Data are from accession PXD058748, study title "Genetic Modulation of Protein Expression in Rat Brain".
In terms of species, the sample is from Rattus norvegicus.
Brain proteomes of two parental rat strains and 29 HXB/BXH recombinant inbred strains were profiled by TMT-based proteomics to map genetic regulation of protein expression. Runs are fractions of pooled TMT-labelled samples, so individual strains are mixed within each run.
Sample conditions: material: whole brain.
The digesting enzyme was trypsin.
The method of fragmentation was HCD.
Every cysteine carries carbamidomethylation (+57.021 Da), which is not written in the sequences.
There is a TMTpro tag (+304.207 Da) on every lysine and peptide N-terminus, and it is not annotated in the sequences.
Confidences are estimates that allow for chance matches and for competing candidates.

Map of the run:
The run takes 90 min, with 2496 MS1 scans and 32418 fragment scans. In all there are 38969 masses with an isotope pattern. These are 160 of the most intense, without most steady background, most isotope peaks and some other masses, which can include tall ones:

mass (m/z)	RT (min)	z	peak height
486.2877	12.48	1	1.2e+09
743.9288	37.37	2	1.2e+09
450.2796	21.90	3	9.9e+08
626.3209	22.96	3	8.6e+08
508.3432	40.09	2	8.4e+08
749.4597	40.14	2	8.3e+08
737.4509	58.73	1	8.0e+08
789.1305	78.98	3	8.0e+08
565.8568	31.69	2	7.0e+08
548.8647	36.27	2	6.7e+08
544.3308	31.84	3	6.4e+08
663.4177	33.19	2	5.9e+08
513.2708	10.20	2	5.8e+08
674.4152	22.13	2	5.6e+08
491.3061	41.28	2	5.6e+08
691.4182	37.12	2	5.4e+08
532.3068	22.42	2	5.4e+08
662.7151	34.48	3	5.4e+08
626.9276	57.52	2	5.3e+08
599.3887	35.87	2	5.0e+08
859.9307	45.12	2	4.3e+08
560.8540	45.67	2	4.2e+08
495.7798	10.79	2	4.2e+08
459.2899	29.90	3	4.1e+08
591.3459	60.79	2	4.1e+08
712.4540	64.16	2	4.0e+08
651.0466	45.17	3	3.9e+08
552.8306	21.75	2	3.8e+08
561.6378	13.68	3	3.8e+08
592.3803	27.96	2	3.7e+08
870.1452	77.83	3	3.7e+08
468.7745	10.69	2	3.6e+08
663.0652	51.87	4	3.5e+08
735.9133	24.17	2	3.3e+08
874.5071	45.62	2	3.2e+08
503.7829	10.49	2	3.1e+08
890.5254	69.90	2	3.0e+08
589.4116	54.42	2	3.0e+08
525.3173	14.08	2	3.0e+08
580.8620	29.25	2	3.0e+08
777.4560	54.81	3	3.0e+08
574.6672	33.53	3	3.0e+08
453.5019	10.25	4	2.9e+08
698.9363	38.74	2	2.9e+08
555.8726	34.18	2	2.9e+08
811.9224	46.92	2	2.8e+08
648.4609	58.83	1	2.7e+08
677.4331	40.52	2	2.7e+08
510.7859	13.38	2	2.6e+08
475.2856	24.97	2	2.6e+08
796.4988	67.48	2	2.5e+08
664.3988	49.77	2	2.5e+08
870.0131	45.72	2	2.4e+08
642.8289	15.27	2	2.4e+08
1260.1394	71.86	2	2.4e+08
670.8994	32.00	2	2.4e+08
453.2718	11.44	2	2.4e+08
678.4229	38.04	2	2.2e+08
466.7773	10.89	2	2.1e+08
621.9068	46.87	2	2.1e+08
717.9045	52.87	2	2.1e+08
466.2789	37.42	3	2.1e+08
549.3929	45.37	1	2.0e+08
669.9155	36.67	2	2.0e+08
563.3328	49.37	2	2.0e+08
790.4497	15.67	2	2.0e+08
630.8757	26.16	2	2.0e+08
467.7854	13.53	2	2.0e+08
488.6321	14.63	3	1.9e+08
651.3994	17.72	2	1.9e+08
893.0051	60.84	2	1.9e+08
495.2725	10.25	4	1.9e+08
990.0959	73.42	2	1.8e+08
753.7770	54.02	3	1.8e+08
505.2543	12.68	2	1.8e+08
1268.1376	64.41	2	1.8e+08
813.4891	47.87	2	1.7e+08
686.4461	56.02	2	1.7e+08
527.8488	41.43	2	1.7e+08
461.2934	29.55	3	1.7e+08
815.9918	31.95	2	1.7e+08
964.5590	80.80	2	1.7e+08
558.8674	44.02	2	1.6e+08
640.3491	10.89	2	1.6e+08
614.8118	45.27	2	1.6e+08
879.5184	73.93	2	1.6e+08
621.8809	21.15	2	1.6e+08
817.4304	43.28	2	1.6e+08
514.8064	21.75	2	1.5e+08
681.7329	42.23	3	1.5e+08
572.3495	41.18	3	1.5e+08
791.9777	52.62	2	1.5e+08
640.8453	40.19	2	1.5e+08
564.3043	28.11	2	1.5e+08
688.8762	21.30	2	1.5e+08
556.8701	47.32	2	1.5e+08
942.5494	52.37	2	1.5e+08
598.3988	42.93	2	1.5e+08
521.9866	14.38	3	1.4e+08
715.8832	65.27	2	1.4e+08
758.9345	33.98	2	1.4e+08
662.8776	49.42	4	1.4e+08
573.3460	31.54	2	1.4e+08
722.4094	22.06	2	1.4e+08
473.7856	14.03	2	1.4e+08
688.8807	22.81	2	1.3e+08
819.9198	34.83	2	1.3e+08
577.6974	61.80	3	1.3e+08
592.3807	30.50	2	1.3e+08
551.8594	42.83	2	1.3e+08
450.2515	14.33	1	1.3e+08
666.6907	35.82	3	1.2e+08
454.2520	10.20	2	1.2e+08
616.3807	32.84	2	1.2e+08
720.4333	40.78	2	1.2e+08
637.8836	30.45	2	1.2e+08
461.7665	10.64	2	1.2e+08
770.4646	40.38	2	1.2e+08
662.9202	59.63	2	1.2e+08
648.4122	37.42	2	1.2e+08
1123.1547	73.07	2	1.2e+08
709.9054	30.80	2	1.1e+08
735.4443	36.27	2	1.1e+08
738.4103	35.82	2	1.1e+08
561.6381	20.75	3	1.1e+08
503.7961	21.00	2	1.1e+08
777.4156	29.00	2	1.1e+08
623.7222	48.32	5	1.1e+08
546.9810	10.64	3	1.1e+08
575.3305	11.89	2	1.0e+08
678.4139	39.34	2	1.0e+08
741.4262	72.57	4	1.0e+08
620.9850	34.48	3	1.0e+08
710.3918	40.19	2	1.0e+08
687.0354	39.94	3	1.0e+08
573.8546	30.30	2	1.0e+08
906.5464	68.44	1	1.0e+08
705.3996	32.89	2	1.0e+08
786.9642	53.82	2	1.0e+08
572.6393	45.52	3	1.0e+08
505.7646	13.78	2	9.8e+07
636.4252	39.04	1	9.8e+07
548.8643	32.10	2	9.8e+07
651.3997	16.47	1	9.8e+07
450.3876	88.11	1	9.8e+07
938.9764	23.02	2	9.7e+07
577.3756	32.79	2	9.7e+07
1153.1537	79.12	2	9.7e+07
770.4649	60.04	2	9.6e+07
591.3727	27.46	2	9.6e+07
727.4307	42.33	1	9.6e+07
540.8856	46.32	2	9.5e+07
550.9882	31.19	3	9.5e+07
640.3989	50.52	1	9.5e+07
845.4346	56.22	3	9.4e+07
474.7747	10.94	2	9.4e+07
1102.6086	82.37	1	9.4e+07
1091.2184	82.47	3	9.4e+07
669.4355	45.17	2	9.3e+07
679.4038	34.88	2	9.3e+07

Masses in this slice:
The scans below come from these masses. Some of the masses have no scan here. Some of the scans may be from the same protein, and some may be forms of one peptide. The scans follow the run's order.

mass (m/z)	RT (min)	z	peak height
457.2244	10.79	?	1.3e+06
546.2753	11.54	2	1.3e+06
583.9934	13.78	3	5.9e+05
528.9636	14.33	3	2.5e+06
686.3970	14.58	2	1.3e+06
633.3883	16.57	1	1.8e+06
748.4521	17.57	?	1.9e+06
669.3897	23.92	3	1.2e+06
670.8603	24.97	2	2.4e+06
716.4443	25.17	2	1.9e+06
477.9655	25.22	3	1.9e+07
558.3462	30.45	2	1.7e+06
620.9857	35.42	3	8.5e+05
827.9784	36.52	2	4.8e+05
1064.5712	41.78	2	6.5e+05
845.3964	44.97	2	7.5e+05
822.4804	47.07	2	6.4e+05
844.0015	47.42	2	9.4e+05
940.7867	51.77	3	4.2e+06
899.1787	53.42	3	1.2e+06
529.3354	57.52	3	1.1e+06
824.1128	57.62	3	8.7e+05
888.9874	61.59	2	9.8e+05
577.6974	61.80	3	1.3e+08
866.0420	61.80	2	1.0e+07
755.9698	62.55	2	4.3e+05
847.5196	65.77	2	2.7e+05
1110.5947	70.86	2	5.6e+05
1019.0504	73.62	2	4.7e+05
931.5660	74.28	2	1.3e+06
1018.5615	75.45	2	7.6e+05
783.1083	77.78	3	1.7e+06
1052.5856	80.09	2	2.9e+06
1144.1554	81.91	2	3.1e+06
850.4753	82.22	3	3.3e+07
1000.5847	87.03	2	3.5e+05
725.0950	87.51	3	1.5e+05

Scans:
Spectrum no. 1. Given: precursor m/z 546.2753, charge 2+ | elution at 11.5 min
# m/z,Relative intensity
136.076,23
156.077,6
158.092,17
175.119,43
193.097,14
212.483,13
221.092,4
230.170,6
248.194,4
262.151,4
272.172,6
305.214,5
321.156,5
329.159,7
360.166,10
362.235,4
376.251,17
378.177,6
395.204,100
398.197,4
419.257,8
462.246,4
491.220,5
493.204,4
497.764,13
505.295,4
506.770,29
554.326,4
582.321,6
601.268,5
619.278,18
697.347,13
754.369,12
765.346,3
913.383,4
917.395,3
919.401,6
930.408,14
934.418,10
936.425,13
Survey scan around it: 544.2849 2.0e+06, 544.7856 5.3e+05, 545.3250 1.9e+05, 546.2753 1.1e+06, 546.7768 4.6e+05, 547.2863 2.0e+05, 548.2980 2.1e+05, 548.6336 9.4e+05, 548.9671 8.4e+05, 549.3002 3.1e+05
Fragment matches:
y(3) 395.204
y(1) 175.119
Imm-Y 136.076
y(1)-NH3 158.092
int(GY-CO) 193.097
b(4) 697.347
b(5) 754.369
b(2) 419.257
y(3)-NH3 378.177
b(3) 582.321
y(2)-NH3 321.156
tag ion 305.214
b(1) 362.235
a(3) 554.326
y(4)-NH3 493.204
int(GY) 221.092
Possible peptides:
* GGYDGYR 99%
Protein: Caprin-1 (Caprin1, Q5M9G3)

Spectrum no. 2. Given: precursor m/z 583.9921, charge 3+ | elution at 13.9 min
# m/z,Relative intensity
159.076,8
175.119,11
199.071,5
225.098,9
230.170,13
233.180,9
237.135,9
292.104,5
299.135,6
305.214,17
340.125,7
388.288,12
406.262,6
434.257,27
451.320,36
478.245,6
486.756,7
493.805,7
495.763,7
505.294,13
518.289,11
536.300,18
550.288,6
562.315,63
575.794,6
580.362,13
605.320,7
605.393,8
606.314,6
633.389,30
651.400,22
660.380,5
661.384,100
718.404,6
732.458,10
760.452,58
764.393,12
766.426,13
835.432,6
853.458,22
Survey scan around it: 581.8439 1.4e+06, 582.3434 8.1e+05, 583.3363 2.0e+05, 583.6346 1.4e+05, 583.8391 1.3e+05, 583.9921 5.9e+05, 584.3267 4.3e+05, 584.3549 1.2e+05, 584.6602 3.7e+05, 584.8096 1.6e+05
Fragment matches:
b(4) 661.384
b(3) 562.315
b(5) 760.452
y(1) 451.320
y(3)-H2O 633.389
b(1) 434.257
y(3) 651.400
y(5) 853.458
tag ion 305.214
y(2) 580.362
y(4) 766.426
b(2) 505.294
a(5) 732.458
int(VH) 237.135
int(HS) 225.098
int(HSD) 340.125
y(6)-H2O++ 486.756
y(6)++ 495.763
b(8)++ 550.288
a(1) 406.262
Possible peptides:
* EAGVVHSDAEK 99%
Protein: Pinin (Pnn, D3ZAY8)

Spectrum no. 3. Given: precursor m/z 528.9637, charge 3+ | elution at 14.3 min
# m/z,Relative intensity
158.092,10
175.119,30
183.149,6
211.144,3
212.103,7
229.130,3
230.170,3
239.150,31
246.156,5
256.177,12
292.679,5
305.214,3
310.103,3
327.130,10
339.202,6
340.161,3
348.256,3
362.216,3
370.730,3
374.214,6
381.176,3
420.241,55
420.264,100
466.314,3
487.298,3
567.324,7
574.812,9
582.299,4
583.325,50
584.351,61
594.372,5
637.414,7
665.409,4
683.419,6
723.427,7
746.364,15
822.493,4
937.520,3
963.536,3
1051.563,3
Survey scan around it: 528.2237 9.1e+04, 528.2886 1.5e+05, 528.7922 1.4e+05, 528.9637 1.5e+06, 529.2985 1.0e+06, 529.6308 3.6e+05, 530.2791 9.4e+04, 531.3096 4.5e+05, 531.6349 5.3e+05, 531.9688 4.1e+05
Fragment matches:
y(7)++ 420.264
y(5) 584.351
b(1) 420.241
y(10)++ 583.325
y(1) 175.119
b(4) 746.364
int(VR) 256.177
y(1)-NH3 158.092
int(PND) 327.130
y(10)-NH3++ 574.812
y(6)-NH3 723.427
int(PN) 212.103
y(5)-NH3 567.324
int(PIQ) 339.202
y(3) 374.214
int(PI-CO) 183.149
y(5)++ 292.679
y(2) 246.156
y(7)-NH3 822.493
int(PNDVR) 582.299
tag ion 305.214
y(6)-NH3++ 362.216
int(VRPI) 466.314
y(6)++ 370.730
y(8)-NH3 937.520
int(PI) 211.144
y(9)-NH3 1051.563
y(4) 487.298
y(2)-NH3 229.130
Possible peptides:
* DPNDVRPIQAR 99%
Protein: Pinin (Pnn, D3ZAY8)

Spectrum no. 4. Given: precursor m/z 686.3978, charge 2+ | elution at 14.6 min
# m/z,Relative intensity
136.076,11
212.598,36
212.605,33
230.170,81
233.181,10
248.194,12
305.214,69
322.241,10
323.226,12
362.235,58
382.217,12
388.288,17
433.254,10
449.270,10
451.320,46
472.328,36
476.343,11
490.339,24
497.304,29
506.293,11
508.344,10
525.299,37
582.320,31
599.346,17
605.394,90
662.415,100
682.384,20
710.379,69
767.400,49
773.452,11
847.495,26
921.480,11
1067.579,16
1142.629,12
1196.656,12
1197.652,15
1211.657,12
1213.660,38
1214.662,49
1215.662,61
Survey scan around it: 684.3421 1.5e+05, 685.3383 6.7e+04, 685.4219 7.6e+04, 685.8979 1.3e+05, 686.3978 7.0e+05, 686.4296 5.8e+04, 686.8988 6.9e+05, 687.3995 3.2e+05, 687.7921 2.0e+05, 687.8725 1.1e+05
Fragment matches:
y(4) 662.415
y(3) 605.394
tag ion 305.214
b(4) 710.379
b(1) 362.235
b(5) 767.400
y(1) 451.320
b(2) 525.299
b(3) 582.320
a(2) 497.304
y(6) 847.495
a(4) 682.384
y(5)-NH3 773.452
Imm-Y 136.076
b(7) 921.480
y(2) 508.344
Possible peptides:
* GYGQGPGK 99%
Protein: HECT-type E3 ubiquitin transferase (Hecw2, D4ADD3)

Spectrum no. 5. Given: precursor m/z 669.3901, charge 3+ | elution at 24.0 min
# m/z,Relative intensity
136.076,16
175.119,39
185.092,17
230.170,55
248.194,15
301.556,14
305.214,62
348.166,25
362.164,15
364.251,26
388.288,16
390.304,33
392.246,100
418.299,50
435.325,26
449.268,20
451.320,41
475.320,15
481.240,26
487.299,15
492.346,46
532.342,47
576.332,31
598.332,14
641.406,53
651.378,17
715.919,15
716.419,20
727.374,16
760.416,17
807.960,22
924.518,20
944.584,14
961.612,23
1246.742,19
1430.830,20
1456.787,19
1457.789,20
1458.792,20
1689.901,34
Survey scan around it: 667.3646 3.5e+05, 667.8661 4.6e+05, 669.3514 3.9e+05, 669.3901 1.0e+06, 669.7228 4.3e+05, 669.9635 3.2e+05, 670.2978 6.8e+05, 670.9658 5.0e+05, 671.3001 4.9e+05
Fragment matches:
b(1) 392.246
tag ion 305.214
y(1) 451.320
b(3) 576.332
a(1) 364.251
y(6) 961.612
y(13)++ 807.960
y(11)++ isotope 716.419
y(11) 1430.830
y(9) 1246.742
b(5) 760.416
y(11)++ 715.919
y(6)-NH3 944.584
Possible peptides:
* SPSPSPTSPGSLRK 65%
Protein: Serine/threonine-protein kinase DCLK1 (Dclk1, A0A8I5ZWQ8), if the peptide is right

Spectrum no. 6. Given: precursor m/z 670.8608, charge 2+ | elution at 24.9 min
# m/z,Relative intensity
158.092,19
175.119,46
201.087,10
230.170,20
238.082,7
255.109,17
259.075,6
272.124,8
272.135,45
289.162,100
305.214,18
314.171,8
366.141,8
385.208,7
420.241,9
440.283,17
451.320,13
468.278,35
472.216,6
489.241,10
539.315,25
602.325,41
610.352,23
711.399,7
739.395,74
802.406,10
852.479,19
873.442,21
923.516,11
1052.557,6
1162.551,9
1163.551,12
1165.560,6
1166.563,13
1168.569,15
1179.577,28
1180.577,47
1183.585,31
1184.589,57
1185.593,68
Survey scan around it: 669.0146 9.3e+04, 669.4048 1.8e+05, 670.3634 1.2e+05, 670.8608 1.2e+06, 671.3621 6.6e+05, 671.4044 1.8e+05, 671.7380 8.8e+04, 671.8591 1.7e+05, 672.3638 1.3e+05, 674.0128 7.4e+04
Fragment matches:
y(2) 289.162
b(4) 739.395
y(1) 175.119
y(2)-NH3 272.135
y(5) 602.325
b(1) 468.278
b(2) 539.315
b(3) 610.352
y(8) 873.442
b(5) 852.479
y(1)-NH3 158.092
tag ion 305.214
a(1) 440.283
b(6) 923.516
y(4) 489.241
int(AE) 201.087
y(7) 802.406
int(AAE) 272.124
int(AEI) 314.171
a(4) 711.399
int(AAEI) 385.208
y(4)-NH3 472.216
b(7) 1052.557
Possible peptides:
* YAAEIAENR 99%
Protein: protein-tyrosine-phosphatase (Ptprj, A0A0G2JXZ9)

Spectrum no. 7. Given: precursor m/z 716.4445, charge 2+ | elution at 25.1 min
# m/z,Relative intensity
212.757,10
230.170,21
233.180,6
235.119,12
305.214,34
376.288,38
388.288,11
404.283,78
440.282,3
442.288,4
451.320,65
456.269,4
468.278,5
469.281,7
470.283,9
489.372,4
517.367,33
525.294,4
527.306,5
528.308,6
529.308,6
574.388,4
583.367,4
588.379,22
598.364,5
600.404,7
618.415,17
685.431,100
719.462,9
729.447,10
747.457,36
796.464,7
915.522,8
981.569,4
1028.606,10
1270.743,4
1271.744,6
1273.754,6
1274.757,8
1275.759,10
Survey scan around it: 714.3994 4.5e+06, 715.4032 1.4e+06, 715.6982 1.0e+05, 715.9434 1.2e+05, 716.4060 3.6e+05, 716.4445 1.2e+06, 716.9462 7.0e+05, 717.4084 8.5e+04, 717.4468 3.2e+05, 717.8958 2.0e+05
Fragment matches:
y(3) 685.431
b(1) 404.283
y(1) 451.320
a(1) 376.288
b(4) 747.457
tag ion 305.214
b(2) 517.367
y(2) 588.379
b(3) 618.415
int(PH) 235.119
b(4)-H2O 729.447
y(6) 1028.606
a(4) 719.462
y(5) 915.522
b(3)-H2O 600.404
y(4)-H2O 796.464
b(6) 981.569
a(2) 489.372
Possible peptides:
* VITEPHK 99%
Protein: Metaxin-1 (Mtx1, A0A0G2JU49)

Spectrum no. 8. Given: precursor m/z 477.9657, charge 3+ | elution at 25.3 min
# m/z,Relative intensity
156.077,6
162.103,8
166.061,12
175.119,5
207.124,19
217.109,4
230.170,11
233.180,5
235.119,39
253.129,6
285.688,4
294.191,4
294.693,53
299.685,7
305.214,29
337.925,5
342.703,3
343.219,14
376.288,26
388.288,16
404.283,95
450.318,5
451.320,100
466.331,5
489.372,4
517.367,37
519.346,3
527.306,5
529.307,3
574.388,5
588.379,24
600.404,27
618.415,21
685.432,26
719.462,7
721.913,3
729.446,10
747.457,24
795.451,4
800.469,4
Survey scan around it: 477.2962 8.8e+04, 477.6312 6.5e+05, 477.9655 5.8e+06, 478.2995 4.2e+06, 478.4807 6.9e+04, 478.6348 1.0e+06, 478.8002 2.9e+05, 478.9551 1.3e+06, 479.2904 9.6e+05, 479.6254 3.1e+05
Same neutral mass as scan 7, at another charge and at about the same time. Shared peaks include scan 7's b(1), b(2), b(3), b(4), y(1), y(2) and y(3).
Fragment matches:
y(1) 451.320
b(1) 404.283
y(2)++ 294.693
int(PH) 235.119
b(2) 517.367
tag ion 305.214
b(3)-H2O 600.404
a(1) 376.288
y(3) 685.432
y(2) 588.379
b(4) 747.457
b(3) 618.415
int(PH-CO) 207.124
y(3)++ 343.219
b(4)-H2O 729.446
a(4) 719.462
a(2) 489.372
Possible peptides:
* VITEPHK 95%
Protein: Metaxin-1 (Mtx1, A0A0G2JU49)

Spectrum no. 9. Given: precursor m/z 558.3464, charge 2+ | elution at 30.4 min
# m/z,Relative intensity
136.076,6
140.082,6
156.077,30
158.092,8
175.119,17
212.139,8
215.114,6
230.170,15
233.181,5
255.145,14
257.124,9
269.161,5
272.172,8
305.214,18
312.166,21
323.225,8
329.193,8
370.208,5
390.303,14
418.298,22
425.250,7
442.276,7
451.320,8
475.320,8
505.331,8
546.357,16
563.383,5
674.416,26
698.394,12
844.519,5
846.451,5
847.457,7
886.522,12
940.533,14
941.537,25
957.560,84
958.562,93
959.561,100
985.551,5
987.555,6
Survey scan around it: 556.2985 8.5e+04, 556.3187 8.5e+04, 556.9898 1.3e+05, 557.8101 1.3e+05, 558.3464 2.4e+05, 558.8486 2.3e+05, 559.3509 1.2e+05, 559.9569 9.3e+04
Fragment matches:
b(4) 674.416
b(1) 418.298
y(3)-NH3 312.166
tag ion 305.214
y(1) 175.119
b(3) 546.357
y(2)-NH3 255.145
a(1) 390.303
y(7) 698.394
int(GAQ) 257.124
b(2) 475.320
y(1)-NH3 158.092
y(2) 272.172
y(3) 329.193
y(4)-NH3 425.250
y(4) 442.276
b(6) 844.519
int(GAQL) 370.208
Possible peptides:
* LGAQLGPR 99%
Protein: Immunoglobulin-like domain containing receptor 2 (Ildr2, D3ZGJ1)

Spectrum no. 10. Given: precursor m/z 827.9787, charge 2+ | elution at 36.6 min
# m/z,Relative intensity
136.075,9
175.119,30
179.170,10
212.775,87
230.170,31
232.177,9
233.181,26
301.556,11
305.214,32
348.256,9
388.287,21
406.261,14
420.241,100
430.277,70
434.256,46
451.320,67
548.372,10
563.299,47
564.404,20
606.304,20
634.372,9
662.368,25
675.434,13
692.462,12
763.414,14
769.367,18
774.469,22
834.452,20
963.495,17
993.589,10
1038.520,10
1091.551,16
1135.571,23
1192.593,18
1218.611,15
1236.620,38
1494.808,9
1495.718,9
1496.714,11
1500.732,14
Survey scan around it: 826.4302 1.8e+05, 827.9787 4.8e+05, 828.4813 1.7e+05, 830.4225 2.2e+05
Fragment matches:
y(1) 451.320
b(2) 563.299
b(1) 434.256
tag ion 305.214
b(3) 662.368
b(5) 834.452
y(2) 564.404
b(6) 963.495
b(7) 1091.551
a(1) 406.261
b(4) 763.414
y(3)-NH3 675.434
y(3) 692.462
y(6) 993.589
a(3) 634.372
Possible peptides:
* EEVTAEQLK 99%
Protein: U3 small nucleolar RNA-associated protein 11 (Utp11, A6IS47)

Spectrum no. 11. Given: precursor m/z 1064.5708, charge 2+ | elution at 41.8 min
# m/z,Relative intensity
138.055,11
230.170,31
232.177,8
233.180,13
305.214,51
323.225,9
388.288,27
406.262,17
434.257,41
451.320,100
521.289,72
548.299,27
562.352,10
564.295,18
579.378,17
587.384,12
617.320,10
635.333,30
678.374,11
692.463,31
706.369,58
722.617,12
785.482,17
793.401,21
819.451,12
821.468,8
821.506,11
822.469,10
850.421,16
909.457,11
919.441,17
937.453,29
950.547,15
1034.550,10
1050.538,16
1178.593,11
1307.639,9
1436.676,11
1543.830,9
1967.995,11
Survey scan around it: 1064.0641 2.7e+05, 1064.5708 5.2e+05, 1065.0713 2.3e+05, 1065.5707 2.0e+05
Fragment matches:
y(1) 451.320
b(4) 706.369
tag ion 305.214
b(1) 434.257
y(3) 692.463
b(3) 635.333
b(7) 937.453
b(2) 548.299
b(5) 793.401
y(2) 579.378
a(1) 406.262
b(7)-H2O 919.441
b(6) 850.421
b(8) 1050.538
y(5) 950.547
b(9) 1178.593
b(11) 1436.676
a(4) 678.374
a(7) 909.457
y(4) 821.506
y(2)-NH3 562.352
b(3)-H2O 617.320
b(10) 1307.639
Possible peptides:
* ENSASGSIQEELQK 99%
Protein: Inactive ADP-ribosyltransferase ARH2 (Adprhl1, Q5XIB3)

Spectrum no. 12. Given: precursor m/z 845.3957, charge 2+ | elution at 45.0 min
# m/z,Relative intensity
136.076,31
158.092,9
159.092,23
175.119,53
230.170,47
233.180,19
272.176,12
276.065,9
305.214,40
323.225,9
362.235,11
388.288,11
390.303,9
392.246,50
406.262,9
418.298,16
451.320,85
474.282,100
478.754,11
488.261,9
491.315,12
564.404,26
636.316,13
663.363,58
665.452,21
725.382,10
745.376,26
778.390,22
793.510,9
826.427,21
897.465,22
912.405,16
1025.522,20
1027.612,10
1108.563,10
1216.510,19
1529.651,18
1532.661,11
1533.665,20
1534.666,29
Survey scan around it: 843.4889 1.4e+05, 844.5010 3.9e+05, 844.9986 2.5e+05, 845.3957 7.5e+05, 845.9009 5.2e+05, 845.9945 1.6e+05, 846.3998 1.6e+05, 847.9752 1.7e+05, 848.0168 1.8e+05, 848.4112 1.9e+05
Fragment matches:
y(3) 474.282
y(1) 175.119
tag ion 305.214
Imm-Y 136.076
Imm-W 159.092
b(4) 778.390
b(7) 1216.510
y(6) 912.405
b(1) 406.262
y(1)-NH3 158.092
Possible peptides:
* TNEEYCDWIR 90%
Protein: Ubiquitin thioesterase OTU1 (Yod1, Q32Q05)

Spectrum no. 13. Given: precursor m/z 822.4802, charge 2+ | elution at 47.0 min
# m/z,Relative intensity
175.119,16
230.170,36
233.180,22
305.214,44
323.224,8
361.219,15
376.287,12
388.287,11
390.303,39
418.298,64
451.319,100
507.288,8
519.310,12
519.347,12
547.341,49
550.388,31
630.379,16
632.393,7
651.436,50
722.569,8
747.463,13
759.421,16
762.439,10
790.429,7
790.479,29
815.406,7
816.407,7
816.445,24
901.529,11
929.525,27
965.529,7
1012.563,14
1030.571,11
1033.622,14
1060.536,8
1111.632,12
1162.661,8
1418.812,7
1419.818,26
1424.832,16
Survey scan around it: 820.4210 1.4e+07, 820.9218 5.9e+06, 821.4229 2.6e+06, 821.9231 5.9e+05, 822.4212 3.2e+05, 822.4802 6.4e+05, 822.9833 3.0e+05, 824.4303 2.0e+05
Fragment matches:
y(1) 451.319
b(1) 418.298
y(3) 651.436
b(2) 547.341
tag ion 305.214
a(1) 390.303
y(2) 550.388
precursor-CH4SO++ 790.479
b(6)-CH4SO 929.525
b(5)-CH4SO 816.445
b(3)-CH4SO 630.379
b(4)-CH4SO 759.421
y(7)-CH4SO 1033.622
a(2) 519.347
b(7)-CH4SO 1030.571
y(8)-CH4SO 1162.661
Possible peptides:
* LEM(+15.99)EGITVK 98%
Protein: Probable ATP-dependent RNA helicase DDX46 (Ddx46, Q62780)

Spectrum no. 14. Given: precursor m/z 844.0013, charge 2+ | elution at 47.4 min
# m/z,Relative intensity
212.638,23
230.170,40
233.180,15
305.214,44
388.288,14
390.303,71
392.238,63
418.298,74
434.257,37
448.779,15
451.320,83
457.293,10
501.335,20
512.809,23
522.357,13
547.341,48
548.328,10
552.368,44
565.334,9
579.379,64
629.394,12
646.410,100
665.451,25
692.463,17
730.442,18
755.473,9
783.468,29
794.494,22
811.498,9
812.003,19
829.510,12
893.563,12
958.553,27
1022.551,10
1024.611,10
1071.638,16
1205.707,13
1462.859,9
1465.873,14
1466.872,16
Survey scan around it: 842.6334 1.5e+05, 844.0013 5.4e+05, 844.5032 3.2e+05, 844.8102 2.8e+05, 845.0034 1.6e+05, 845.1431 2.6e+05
Fragment matches:
y(1) 451.320
b(1) 418.298
a(1) 390.303
y(2) 552.368
tag ion 305.214
b(6)-CH4SO 958.553
y(3) 665.451
y(4) 794.494
b(2)-CH4SO 501.335
precursor-CH4SO++ 812.003
b(4)-CH4SO 730.442
b(7)-CH4SO 1071.638
y(8)-CH4SO 1205.707
b(5)-CH4SO 829.510
b(3)-CH4SO 629.394
y(5) 893.563
b(6) 1022.551
b(2) 565.334
Possible peptides:
* IM(+15.99)QTVEITK 99%
Protein: Septin-4 (Septin4, A0A096MJN4)

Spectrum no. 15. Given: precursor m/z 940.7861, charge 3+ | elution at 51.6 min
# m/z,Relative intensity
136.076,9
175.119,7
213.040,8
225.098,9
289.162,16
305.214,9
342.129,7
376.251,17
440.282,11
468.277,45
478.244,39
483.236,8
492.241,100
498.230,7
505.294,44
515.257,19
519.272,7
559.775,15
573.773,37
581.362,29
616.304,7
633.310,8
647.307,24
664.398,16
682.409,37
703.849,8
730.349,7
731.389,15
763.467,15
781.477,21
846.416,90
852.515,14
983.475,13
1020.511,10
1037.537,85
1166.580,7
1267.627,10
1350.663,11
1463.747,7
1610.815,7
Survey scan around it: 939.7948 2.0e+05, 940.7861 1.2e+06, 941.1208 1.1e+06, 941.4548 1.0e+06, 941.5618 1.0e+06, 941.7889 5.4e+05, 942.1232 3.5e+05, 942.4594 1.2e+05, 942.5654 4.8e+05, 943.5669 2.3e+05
Fragment matches:
b(6)++ 492.241
b(5) 846.416
y(9) 1037.537
b(2) 505.294
b(7)++ 573.773
b(8)++ 647.307
y(4) 515.257
b(1) 376.251
y(2) 289.162
b(4) 731.389
b(6) 983.475
y(12)-CH4SO 1350.663
y(11) 1267.627
y(9)-NH3 1020.511
Imm-Y 136.076
tag ion 305.214
b(9)++ 703.849
b(6)-H2O++ 483.236
y(9)++ 519.272
y(4)-NH3 498.230
y(14)-CH4SO 1610.815
y(6) 730.349
y(5) 616.304
y(1) 175.119
int(PED) 342.129
y(10) 1166.580
y(13)-CH4SO 1463.747
Possible peptides:
* AEPEDHYFLM(+15.99)TEPPLNTPENR 99%
Protein: a variant or close relative of Actin-related protein 3 (Actr3, Q4V7C7)

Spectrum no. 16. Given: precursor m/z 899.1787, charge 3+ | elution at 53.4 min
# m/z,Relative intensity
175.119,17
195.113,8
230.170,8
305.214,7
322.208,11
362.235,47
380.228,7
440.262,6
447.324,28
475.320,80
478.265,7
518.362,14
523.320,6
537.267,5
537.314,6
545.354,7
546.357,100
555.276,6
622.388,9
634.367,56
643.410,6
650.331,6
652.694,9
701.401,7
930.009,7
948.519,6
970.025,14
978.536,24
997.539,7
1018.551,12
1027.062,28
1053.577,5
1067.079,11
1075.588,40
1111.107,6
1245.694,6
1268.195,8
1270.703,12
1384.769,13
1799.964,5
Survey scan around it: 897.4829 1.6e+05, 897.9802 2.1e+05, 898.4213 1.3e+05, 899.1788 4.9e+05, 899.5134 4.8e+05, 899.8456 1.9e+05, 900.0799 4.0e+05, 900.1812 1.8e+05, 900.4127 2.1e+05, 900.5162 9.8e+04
Fragment matches:
b(3) 546.357
b(2) 475.320
y(6) 634.367
b(1) 362.235
y(21)++ 1075.588
y(20)++ 1027.062
a(2) 447.324
y(19)++ 978.536
y(1) 175.119
y(19)-NH3++ 970.025
a(3) 518.362
y(13)-NH3 1384.769
y(20)-NH3++ 1018.551
y(21)-NH3++ 1067.079
int(PP) 195.113
tag ion 305.214
y(13)++ 701.401
y(18)++ 930.009
y(5) 537.314
b(4) 643.410
y(22)++ 1111.107
int(PPTSAT) 555.276
y(4) 440.262
Possible peptides:
* GLAPPPPTSATPSLLSNRPPPPAR 90%
Protein: WAS/WASL interacting protein family, member 2 (Wipf2, D3ZUD3)

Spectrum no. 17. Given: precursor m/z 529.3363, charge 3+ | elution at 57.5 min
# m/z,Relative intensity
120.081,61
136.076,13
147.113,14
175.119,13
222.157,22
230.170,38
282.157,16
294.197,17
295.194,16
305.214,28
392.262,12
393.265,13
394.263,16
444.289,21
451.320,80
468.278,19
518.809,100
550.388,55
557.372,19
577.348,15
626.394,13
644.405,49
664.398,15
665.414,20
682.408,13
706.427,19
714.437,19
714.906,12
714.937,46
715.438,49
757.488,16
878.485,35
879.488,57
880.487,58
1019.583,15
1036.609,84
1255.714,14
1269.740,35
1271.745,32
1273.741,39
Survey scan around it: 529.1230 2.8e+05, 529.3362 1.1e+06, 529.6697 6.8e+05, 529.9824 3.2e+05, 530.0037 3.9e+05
Fragment matches:
b(6)++ 518.809
b(6) 1036.609
y(1) 451.320
Imm-F 120.081
y(2) 550.388
b(3)-NH3 644.405
tag ion 305.214
y(3) 665.414
b(2)-NH3 557.372
b(4)-NH3 757.488
b(6)-NH3 1019.583
Possible peptides:
* RLSIFDVK 90%
Protein: Small ribosomal subunit protein mS31 (Mrps31, B0BN56)

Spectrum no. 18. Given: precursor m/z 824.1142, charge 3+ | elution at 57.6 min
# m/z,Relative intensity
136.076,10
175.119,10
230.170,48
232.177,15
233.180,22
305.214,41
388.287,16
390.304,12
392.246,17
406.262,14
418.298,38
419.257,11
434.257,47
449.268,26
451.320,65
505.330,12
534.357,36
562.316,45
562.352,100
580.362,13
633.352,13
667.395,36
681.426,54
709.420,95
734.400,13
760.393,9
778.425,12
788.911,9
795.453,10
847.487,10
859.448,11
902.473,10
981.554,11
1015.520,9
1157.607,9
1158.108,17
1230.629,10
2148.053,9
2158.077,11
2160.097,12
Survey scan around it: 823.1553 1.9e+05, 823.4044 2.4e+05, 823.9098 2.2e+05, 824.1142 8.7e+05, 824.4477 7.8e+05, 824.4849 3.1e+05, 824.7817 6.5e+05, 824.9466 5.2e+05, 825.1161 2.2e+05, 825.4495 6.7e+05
Fragment matches:
y(2)-H2O 562.352
y(1) 451.320
b(1) 434.257
tag ion 305.214
y(3) 667.395
a(1) 406.262
b(3) 633.352
b(4) 734.400
y(2) 580.362
y(4)-NH3 778.425
y(6) 981.554
y(4) 795.453
b(13)++ 902.473
b(5) 847.487
b(8)-NH3 1230.629
b(11)++ 788.911
Possible peptides:
* EAQTLRDELESVQSEK 98%
Protein: GRIP and coiled-coil domain-containing protein 2 (Gcc2, D3ZZL9)

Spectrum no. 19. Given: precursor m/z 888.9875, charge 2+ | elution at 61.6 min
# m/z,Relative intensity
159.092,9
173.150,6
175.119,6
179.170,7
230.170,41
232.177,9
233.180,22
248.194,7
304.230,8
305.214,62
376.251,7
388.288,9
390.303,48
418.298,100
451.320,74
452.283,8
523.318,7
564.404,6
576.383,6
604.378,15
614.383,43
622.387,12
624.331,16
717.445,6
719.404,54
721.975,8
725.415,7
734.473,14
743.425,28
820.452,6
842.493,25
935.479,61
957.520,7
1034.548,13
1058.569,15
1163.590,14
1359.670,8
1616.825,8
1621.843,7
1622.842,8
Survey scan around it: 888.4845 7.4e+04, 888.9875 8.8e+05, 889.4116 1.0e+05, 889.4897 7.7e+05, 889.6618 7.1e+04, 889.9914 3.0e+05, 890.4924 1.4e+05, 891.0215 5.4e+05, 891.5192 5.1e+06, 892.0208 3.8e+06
Fragment matches:
b(1) 418.298
y(1) 451.320
tag ion 305.214
b(5) 935.479
b(3) 719.404
a(1) 390.303
y(2) 614.383
y(3) 743.425
y(4) 842.493
y(6) 1058.569
b(2) 604.378
b(7) 1163.590
b(6) 1034.548
Imm-W 159.092
y(8) 1359.670
y(5) 957.520
y(3)-H2O 725.415
b(4) 820.452
a(2) 576.383
Possible peptides:
* LWDTDVEYK 99%
Protein: Transducin beta-like protein 2 (Tbl2, A6J0E6)

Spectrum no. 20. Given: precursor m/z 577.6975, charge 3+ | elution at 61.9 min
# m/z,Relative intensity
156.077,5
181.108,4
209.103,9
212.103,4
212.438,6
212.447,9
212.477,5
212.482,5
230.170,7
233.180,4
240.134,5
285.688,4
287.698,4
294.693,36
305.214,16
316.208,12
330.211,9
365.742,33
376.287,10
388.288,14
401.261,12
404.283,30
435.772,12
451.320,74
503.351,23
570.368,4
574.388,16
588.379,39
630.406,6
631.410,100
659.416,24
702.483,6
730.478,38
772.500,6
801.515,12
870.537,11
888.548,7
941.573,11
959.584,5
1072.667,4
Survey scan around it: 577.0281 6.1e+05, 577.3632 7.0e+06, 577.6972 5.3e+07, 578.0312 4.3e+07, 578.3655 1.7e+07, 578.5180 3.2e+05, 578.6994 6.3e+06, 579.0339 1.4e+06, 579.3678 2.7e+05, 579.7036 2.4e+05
Fragment matches:
b(4) 631.410
y(1) 451.320
y(2) 588.379
b(5) 730.478
y(2)++ 294.693
b(1) 404.283
y(3) 659.416
b(2) 503.351
b(3) 574.388
tag ion 305.214
b(6) 801.515
b(7)-H2O 870.537
b(8)-H2O 941.573
a(1) 376.287
int(AH) 209.103
y(3)++ 330.211
b(7) 888.548
y(4) 772.500
a(5) 702.483
b(8) 959.584
b(9) 1072.667
int(AH-CO) 181.108
y(2)-H2O 570.368
Possible peptides:
* VVAGVASALAHK 99%
Protein: Hemoglobin subunit beta-1 (Hbb, P02091) (or a close relative)

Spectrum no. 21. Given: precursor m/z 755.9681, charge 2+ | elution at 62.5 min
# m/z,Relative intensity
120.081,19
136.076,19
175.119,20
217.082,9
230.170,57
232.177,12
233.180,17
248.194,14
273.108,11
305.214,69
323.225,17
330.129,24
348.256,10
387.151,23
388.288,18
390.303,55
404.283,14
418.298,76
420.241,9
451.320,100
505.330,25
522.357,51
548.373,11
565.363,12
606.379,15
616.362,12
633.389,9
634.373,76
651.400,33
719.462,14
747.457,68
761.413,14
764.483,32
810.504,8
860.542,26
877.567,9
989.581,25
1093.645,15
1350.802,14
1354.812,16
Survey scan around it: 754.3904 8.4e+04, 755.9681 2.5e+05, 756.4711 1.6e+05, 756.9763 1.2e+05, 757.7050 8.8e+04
Fragment matches:
y(1) 451.320
b(1) 418.298
b(3) 634.373
tag ion 305.214
b(4) 747.457
a(1) 390.303
y(2) 522.357
y(3) 651.400
y(4) 764.483
b(5) 860.542
b(6) 989.581
b(2) 505.330
y(7) 1093.645
a(3) 606.379
a(4) 719.462
b(3)-H2O 616.362
int(SE) 217.082
y(3)-H2O 633.389
y(5) 877.567
Possible peptides:
* ISEIIEAK 99%
Protein: Cell adhesion molecule DSCAM (Dscam, Q8VHZ8)

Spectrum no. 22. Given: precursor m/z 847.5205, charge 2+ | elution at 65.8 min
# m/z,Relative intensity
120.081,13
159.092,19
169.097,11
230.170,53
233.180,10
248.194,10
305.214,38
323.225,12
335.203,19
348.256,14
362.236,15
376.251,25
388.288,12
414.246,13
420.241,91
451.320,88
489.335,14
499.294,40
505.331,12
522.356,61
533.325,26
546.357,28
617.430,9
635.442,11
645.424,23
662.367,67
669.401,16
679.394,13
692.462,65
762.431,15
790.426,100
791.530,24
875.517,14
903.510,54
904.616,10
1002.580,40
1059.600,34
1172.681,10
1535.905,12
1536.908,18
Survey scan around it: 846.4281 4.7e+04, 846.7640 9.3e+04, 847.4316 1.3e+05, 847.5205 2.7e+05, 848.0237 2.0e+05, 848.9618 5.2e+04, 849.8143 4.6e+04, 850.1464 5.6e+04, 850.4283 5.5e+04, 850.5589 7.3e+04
Fragment matches:
b(4) 790.426
b(1) 420.241
y(1) 451.320
b(3) 662.367
y(4) 692.462
y(2) 522.356
b(5) 903.510
b(6) 1002.580
tag ion 305.214
b(7) 1059.600
b(2) 533.325
y(5) 791.530
a(4) 762.431
a(5) 875.517
a(2) 505.331
y(3) 635.442
y(6) 904.616
b(8) 1172.681
y(3)-H2O 617.430
Possible peptides:
* DLEQLVGIAK 99%
Protein: Sodium/calcium exchanger 2 (Slc8a2, P48768)

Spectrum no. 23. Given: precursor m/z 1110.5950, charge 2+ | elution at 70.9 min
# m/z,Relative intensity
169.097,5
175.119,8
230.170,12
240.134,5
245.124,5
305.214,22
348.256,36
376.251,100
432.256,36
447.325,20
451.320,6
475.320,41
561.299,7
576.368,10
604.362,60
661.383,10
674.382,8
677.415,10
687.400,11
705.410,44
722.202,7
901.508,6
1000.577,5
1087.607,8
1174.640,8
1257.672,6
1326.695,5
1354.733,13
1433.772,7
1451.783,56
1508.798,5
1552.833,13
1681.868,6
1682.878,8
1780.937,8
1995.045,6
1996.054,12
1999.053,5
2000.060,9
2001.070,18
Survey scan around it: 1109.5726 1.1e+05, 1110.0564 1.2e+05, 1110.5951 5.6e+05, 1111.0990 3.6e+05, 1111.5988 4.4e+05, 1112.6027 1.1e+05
Fragment matches:
b(1) 376.251
b(3) 604.362
y(14)-CH4SO 1451.783
b(4) 705.410
b(2) 475.320
y(4) 432.256
a(1) 348.256
tag ion 305.214
a(2) 447.325
y(15)-CH4SO 1552.833
y(13)-CH4SO 1354.733
b(4)-H2O 687.400
a(4) 677.415
a(3) 576.368
y(11) 1174.640
y(16)-CH4SO isotope 1682.878
y(10) 1087.607
y(1) 175.119
y(6) 674.382
y(17)-CH4SO 1780.937
y(5) 561.299
y(16)-CH4SO 1681.868
y(12)-CH4SO 1257.672
y(8) 901.508
y(2)-NH3 245.124
y(9) 1000.577
Possible peptides:
* AVETPPM(+15.99)SSVNLLEGLSR 99%
Protein: GTPase activating protein and VPS9 domains 1 (Gapvd1, A0A8I5Y674)

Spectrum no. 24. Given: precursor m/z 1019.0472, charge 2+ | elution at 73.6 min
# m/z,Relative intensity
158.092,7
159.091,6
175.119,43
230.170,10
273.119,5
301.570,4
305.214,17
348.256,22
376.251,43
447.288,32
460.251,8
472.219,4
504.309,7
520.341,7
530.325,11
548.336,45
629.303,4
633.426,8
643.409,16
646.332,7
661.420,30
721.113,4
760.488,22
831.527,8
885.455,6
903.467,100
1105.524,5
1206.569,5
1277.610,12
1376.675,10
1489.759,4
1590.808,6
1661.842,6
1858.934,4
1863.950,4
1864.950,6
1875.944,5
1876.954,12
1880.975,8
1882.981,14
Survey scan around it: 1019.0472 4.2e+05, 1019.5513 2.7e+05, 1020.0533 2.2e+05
Fragment matches:
y(8) 903.467
b(3) 548.336
b(1) 376.251
y(1) 175.119
b(2) 447.288
b(4) 661.420
b(5) 760.488
a(1) 348.256
tag ion 305.214
b(4)-H2O 643.409
y(12) 1277.610
b(3)-H2O 530.325
y(13) 1376.675
y(4) 460.251
b(6) 831.527
a(4) 633.426
a(3) 520.341
y(5) 646.332
y(1)-NH3 158.092
Imm-W 159.091
y(8)-H2O 885.455
y(16) 1661.842
y(15) 1590.808
y(11) 1206.569
y(2)-NH3 273.119
y(10) 1105.524
int(WGLD) 472.219
y(5)-NH3 629.303
y(14) 1489.759
Possible peptides:
* AATIVATSDGSLWGLDR 99%
Protein: cAMP-dependent protein kinase type II-alpha regulatory subunit (Prkar2a, P12368)

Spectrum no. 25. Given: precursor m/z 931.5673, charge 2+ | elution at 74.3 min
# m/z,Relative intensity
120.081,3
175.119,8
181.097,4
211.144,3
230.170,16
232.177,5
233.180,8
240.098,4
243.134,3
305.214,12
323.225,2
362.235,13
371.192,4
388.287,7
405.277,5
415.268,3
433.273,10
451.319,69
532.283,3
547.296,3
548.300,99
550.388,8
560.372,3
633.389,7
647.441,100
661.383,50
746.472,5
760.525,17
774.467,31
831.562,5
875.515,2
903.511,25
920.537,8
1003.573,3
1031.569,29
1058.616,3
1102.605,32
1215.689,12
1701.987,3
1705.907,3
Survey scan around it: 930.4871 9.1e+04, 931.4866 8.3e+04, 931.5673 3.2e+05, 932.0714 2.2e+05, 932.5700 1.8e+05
Fragment matches:
y(3) 647.441
b(3) 548.300
y(1) 451.319
b(4) 661.383
b(8) 1102.605
b(5) 774.467
b(7) 1031.569
b(6) 903.511
y(4) 760.525
b(1) 362.235
tag ion 305.214
b(9) 1215.689
b(2) 433.273
y(2) 550.388
a(4) 633.389
a(5) 746.472
a(2) 405.277
y(5) 831.562
int(LEQ) 371.192
a(7) 1003.573
int(LE) 243.134
int(LP) 211.144
a(6) 875.515
Possible peptides:
* GADILEQALPVK 99%
Protein: RNA polymerase II subunit A C-terminal domain phosphatase (Ctdp1, A0A0G2K0J7)

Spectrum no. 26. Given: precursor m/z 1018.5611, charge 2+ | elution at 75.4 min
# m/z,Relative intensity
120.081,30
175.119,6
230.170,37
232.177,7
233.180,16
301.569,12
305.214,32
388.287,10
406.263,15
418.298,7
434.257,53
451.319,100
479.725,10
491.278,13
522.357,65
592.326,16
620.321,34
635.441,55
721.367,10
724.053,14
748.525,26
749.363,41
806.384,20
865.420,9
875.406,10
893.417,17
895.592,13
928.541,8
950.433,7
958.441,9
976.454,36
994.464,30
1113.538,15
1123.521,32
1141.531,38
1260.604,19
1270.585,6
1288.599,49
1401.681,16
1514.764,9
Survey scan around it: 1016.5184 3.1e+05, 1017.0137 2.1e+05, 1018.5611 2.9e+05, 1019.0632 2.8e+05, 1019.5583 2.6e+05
Fragment matches:
y(1) 451.319
y(2) 522.357
y(3) 635.441
b(1) 434.257
b(9) 1288.599
b(4) 749.363
b(8) 1141.531
b(7)-H2O 976.454
b(3) 620.321
tag ion 305.214
b(8)-H2O 1123.521
b(7) 994.464
Imm-F 120.081
y(4) 748.525
b(5) 806.384
a(9) 1260.604
b(6) 893.417
b(10) 1401.681
a(3) 592.326
a(1) 406.263
a(8) 1113.538
y(5) 895.592
b(2) 491.278
a(4) 721.367
b(6)-H2O 875.406
a(6) 865.420
b(11) 1514.764
b(9)-H2O 1270.585
Possible peptides:
* EGEEGSTFFILAK 99%
Protein: cGMP-dependent protein kinase 2 (Prkg2, Q64595)

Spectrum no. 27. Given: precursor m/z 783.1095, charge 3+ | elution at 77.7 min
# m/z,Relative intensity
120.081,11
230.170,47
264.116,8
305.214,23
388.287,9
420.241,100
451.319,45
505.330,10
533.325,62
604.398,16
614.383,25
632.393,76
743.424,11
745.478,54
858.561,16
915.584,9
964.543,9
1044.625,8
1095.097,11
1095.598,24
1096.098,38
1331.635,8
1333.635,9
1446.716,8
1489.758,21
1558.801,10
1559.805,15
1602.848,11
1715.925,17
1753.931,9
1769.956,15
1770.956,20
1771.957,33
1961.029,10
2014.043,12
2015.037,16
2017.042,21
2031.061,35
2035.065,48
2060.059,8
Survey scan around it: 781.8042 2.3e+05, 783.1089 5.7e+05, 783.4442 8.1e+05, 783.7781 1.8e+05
Fragment matches:
b(1) 420.241
b(3) 632.393
b(2) 533.325
b(4) 745.478
y(1) 451.319
y(2) 614.383
tag ion 305.214
y(9) 1489.758
y(11) 1715.925
a(3) 604.398
b(5) 858.561
y(10) 1602.848
y(3) 743.424
Imm-F 120.081
a(2) 505.330
b(6) 915.584
y(13)++ 964.543
b(7) 1044.625
Possible peptides:
* DLVLLGEQFREEYK 99%
Protein: Guanylate cyclase soluble subunit beta-1 (Gucy1b1, P20595)

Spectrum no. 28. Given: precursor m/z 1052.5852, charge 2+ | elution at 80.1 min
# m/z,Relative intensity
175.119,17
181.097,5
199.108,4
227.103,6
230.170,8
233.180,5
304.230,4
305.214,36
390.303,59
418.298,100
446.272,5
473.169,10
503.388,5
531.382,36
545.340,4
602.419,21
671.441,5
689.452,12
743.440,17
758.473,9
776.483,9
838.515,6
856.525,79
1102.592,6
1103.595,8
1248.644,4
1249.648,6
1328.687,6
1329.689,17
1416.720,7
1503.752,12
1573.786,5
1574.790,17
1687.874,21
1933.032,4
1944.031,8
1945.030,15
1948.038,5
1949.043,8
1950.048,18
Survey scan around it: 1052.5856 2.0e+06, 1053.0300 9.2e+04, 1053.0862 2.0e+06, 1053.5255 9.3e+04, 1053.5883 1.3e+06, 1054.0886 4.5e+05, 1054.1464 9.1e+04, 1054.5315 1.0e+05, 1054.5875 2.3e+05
Fragment matches:
b(1) 418.298
y(8) 856.525
a(1) 390.303
tag ion 305.214
b(2) 531.382
b(3) 602.419
y(1) 175.119
y(7) 743.440
b(4) 689.452
int(PEMD) 473.169
b(5) 776.483
b(5)-H2O 758.473
y(10) isotope 1103.595
y(12) 1328.687
int(PE) 227.103
y(8)-H2O 838.515
y(10) 1102.592
b(9) isotope 1249.648
y(15) 1573.786
int(PT-H2O) 181.097
y(4) 446.272
b(4)-H2O 671.441
a(2) 503.388
int(PT) 199.108
y(5) 545.340
b(9) 1248.644
Possible peptides:
* IIASSPEMDLPTVSALR 99%
Protein: Pyrroline-5-carboxylate reductase 2 (Pycr2, Q6AY23)

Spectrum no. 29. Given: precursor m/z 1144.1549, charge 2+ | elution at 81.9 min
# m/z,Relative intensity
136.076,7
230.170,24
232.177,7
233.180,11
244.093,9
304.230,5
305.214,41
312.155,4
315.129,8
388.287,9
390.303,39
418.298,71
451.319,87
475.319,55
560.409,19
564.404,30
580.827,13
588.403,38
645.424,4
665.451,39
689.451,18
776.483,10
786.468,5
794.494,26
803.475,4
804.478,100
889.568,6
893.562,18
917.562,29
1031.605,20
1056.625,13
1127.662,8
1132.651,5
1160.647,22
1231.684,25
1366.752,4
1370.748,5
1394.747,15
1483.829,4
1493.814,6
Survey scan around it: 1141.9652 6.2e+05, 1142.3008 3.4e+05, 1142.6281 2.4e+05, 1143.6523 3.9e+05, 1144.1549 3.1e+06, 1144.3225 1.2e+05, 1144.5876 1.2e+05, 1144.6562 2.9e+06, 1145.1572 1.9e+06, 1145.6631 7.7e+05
Fragment matches:
b(5) 804.478
y(1) 451.319
b(1) 418.298
b(2) 475.319
tag ion 305.214
y(3) 665.451
a(1) 390.303
b(3) 588.403
y(2) 564.404
b(6) 917.562
y(4) 794.494
b(9) 1231.684
b(8) 1160.647
b(7) 1031.605
a(3) 560.409
y(5) 893.562
b(4) 689.451
b(10) 1394.747
y(6) 1056.625
y(4)-H2O 776.483
int(NE) 244.093
y(7) 1127.662
int(NEA) 315.129
Imm-Y 136.076
b(11) 1493.814
a(6) 889.568
b(5)-H2O 786.468
y(9) 1370.748
a(8) 1132.651
a(10) 1366.752
y(10) 1483.829
Possible peptides:
* LGLTDINEAYVETLK 99%
Protein: Cysteine protease ATG4B (Atg4b, A0A0G2QC33)

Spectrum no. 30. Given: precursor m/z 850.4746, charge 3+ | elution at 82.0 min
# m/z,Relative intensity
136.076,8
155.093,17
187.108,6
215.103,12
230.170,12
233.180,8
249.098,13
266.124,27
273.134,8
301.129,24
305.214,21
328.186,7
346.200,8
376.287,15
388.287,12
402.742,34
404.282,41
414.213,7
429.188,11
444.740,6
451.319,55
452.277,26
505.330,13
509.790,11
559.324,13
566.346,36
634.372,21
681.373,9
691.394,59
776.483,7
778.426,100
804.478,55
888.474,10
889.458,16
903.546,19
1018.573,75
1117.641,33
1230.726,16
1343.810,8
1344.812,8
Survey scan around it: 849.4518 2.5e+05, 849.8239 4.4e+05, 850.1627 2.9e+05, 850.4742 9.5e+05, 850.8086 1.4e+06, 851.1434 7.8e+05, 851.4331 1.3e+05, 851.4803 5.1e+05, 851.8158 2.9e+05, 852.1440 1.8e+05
Fragment matches:
y(4) 778.426
b(7) 1018.573
b(4) 691.394
b(5) 804.478
y(1) 451.319
b(1) 404.282
y(2) 566.346
b(8) 1117.641
int(HQ) 266.124
int(YH) 301.129
tag ion 305.214
b(3) 634.372
b(6) 903.546
y(5)-NH3 889.458
b(9) 1230.726
a(1) 376.287
b(2) 505.330
int(VD) 215.103
int(YHQ) 429.188
y(5)-H2O 888.474
y(3) 681.373
b(10) isotope 1344.812
Imm-Y 136.076
b(10) 1343.810
int(YH-CO) 273.134
a(5) 776.483
int(LVD) 328.186
int(LYH) 414.213
int(VD-CO) 187.108
y(5)-H2O++ 444.740
Possible peptides:
* VTEGLVDVILYHQPDDK 99%
Protein: Heterogeneous nuclear ribonucleoprotein Q (Hnrnpr, Q566E4)

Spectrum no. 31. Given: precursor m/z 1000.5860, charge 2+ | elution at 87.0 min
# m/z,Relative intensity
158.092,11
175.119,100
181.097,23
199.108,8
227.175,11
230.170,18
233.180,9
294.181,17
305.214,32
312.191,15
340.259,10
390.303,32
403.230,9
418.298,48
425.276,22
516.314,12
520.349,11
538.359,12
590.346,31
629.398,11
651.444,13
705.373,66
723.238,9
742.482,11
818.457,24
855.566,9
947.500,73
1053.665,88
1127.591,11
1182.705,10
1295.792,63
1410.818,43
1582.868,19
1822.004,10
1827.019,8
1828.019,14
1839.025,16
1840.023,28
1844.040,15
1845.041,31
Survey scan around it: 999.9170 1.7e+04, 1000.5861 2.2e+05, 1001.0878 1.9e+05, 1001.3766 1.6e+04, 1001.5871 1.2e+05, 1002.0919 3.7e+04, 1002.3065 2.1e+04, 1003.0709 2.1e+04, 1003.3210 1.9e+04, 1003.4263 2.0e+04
Fragment matches:
y(1) 175.119
y(9) 1053.665
b(6) 947.500
b(4) 705.373
y(11) 1295.792
b(1) 418.298
y(12) 1410.818
a(1) 390.303
tag ion 305.214
b(3) 590.346
b(5) 818.457
int(PT-H2O) 181.097
int(PTLL) 425.276
y(14) 1582.868
int(PTL-H2O) 294.181
int(PTL) 312.191
int(PTLLLL) 651.444
y(4) 516.314
int(PTLLL) 538.359
y(5) 629.398
y(1)-NH3 158.092
int(LL) 227.175
b(8)-H2O 1127.591
y(6) 742.482
int(LLL) 340.259
y(10) 1182.705
y(7) 855.566
y(3) 403.230
int(PT) 199.108
Possible peptides:
* LGDDLEPTLLLLLDR 99%
Protein: Cullin-associated NEDD8-dissociated protein 2 (Cand2, Q9R0L4)

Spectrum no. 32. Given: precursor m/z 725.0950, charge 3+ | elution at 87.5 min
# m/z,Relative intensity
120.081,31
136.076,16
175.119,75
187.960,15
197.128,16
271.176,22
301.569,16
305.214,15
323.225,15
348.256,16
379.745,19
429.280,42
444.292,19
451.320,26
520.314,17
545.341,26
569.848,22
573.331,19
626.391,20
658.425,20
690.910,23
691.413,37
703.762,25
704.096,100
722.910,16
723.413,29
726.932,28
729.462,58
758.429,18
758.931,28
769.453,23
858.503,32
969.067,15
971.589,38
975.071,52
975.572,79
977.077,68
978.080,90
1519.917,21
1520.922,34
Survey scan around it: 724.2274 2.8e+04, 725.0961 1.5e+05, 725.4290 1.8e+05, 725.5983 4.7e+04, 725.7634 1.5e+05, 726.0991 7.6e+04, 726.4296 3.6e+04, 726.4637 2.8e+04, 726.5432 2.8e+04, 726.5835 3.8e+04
Fragment matches:
y(1) 175.119
y(7) 729.462
y(9) 971.589
y(15)-CH4SO isotope 1520.922
y(8) 858.503
b(11)++ isotope 758.931
y(5) 545.341
precursor-CH4SO+++ 703.762
b(4)-NH3 769.453
y(2)-NH3 271.176
y(15)-CH4SO 1519.917
y(6) 658.425
b(2)-NH3 573.331
y(4) 444.292
b(11)++ 758.429
b(10)++ 722.910
tag ion 305.214
Possible peptides:
* ERPVVM(+15.99)AVLEALTGVLR 90%
Protein: Importin 4 (Predicted), isoform CRA_b (Ipo4, A6KH24)

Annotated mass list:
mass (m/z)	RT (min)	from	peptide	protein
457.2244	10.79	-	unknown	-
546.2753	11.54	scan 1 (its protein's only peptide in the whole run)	GGYDGYR	Caprin1 (rests on one peptide)
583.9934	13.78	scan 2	EAGVVHSDAEK	Pnn
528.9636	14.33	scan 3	DPNDVRPIQAR	Pnn
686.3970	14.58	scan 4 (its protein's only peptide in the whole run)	GYGQGPGK	Hecw2 (rests on one peptide)
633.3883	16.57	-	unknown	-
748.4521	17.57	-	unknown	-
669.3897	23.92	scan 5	SPSPSPTSPGSLRK (uncertain)	Dclk1, if the peptide is right
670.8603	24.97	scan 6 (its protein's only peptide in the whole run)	YAAEIAENR	Ptprj (rests on one peptide)
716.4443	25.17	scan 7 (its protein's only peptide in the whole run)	VITEPHK	Mtx1 (rests on one peptide)
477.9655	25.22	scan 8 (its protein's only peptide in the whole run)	VITEPHK	Mtx1 (rests on one peptide)
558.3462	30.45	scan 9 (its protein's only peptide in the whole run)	LGAQLGPR	Ildr2 (rests on one peptide)
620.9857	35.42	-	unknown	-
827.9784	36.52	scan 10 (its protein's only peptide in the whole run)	EEVTAEQLK	Utp11 (rests on one peptide)
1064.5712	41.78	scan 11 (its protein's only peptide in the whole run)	ENSASGSIQEELQK	Adprhl1 (rests on one peptide)
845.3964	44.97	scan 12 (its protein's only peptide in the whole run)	TNEEYCDWIR	Yod1 (rests on one peptide)
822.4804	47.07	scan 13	LEM(+15.99)EGITVK	Ddx46
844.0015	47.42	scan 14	IM(+15.99)QTVEITK	Septin4
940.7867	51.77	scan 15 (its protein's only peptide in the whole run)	AEPEDHYFLM(+15.99)TEPPLNTPENR	a variant or close relative of Actr3 (rests on one peptide)
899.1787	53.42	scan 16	GLAPPPPTSATPSLLSNRPPPPAR	Wipf2
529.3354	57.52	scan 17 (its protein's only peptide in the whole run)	RLSIFDVK	Mrps31 (rests on one peptide)
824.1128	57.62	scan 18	EAQTLRDELESVQSEK	Gcc2
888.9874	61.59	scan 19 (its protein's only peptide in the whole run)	LWDTDVEYK	Tbl2 (rests on one peptide)
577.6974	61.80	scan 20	VVAGVASALAHK	Hbb (or a close relative)
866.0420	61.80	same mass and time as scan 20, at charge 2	VVAGVASALAHK	Hbb (or a close relative)
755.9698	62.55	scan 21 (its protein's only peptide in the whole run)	ISEIIEAK	Dscam (rests on one peptide)
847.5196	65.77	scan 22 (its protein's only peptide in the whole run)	DLEQLVGIAK	Slc8a2 (rests on one peptide)
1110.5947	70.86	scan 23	AVETPPM(+15.99)SSVNLLEGLSR	Gapvd1
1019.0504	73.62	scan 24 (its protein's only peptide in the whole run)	AATIVATSDGSLWGLDR	Prkar2a (rests on one peptide)
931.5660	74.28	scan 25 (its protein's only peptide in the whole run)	GADILEQALPVK	Ctdp1 (rests on one peptide)
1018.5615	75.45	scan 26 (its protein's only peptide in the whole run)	EGEEGSTFFILAK	Prkg2 (rests on one peptide)
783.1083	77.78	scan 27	DLVLLGEQFREEYK	Gucy1b1
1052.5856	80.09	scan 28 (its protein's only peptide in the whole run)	IIASSPEMDLPTVSALR	Pycr2 (rests on one peptide)
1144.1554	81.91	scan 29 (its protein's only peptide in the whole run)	LGLTDINEAYVETLK	Atg4b (rests on one peptide)
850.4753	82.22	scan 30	VTEGLVDVILYHQPDDK	Hnrnpr
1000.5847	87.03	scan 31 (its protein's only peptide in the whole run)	LGDDLEPTLLLLLDR	Cand2 (rests on one peptide)
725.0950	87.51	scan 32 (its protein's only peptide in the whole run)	ERPVVM(+15.99)AVLEALTGVLR	Ipo4 (rests on one peptide)

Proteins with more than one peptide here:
- Scans 2 and 3: 2 peptides of Pinin (Pnn, D3ZAY8). These scans cover residues 33-43 and 340-350 of its 729 residues.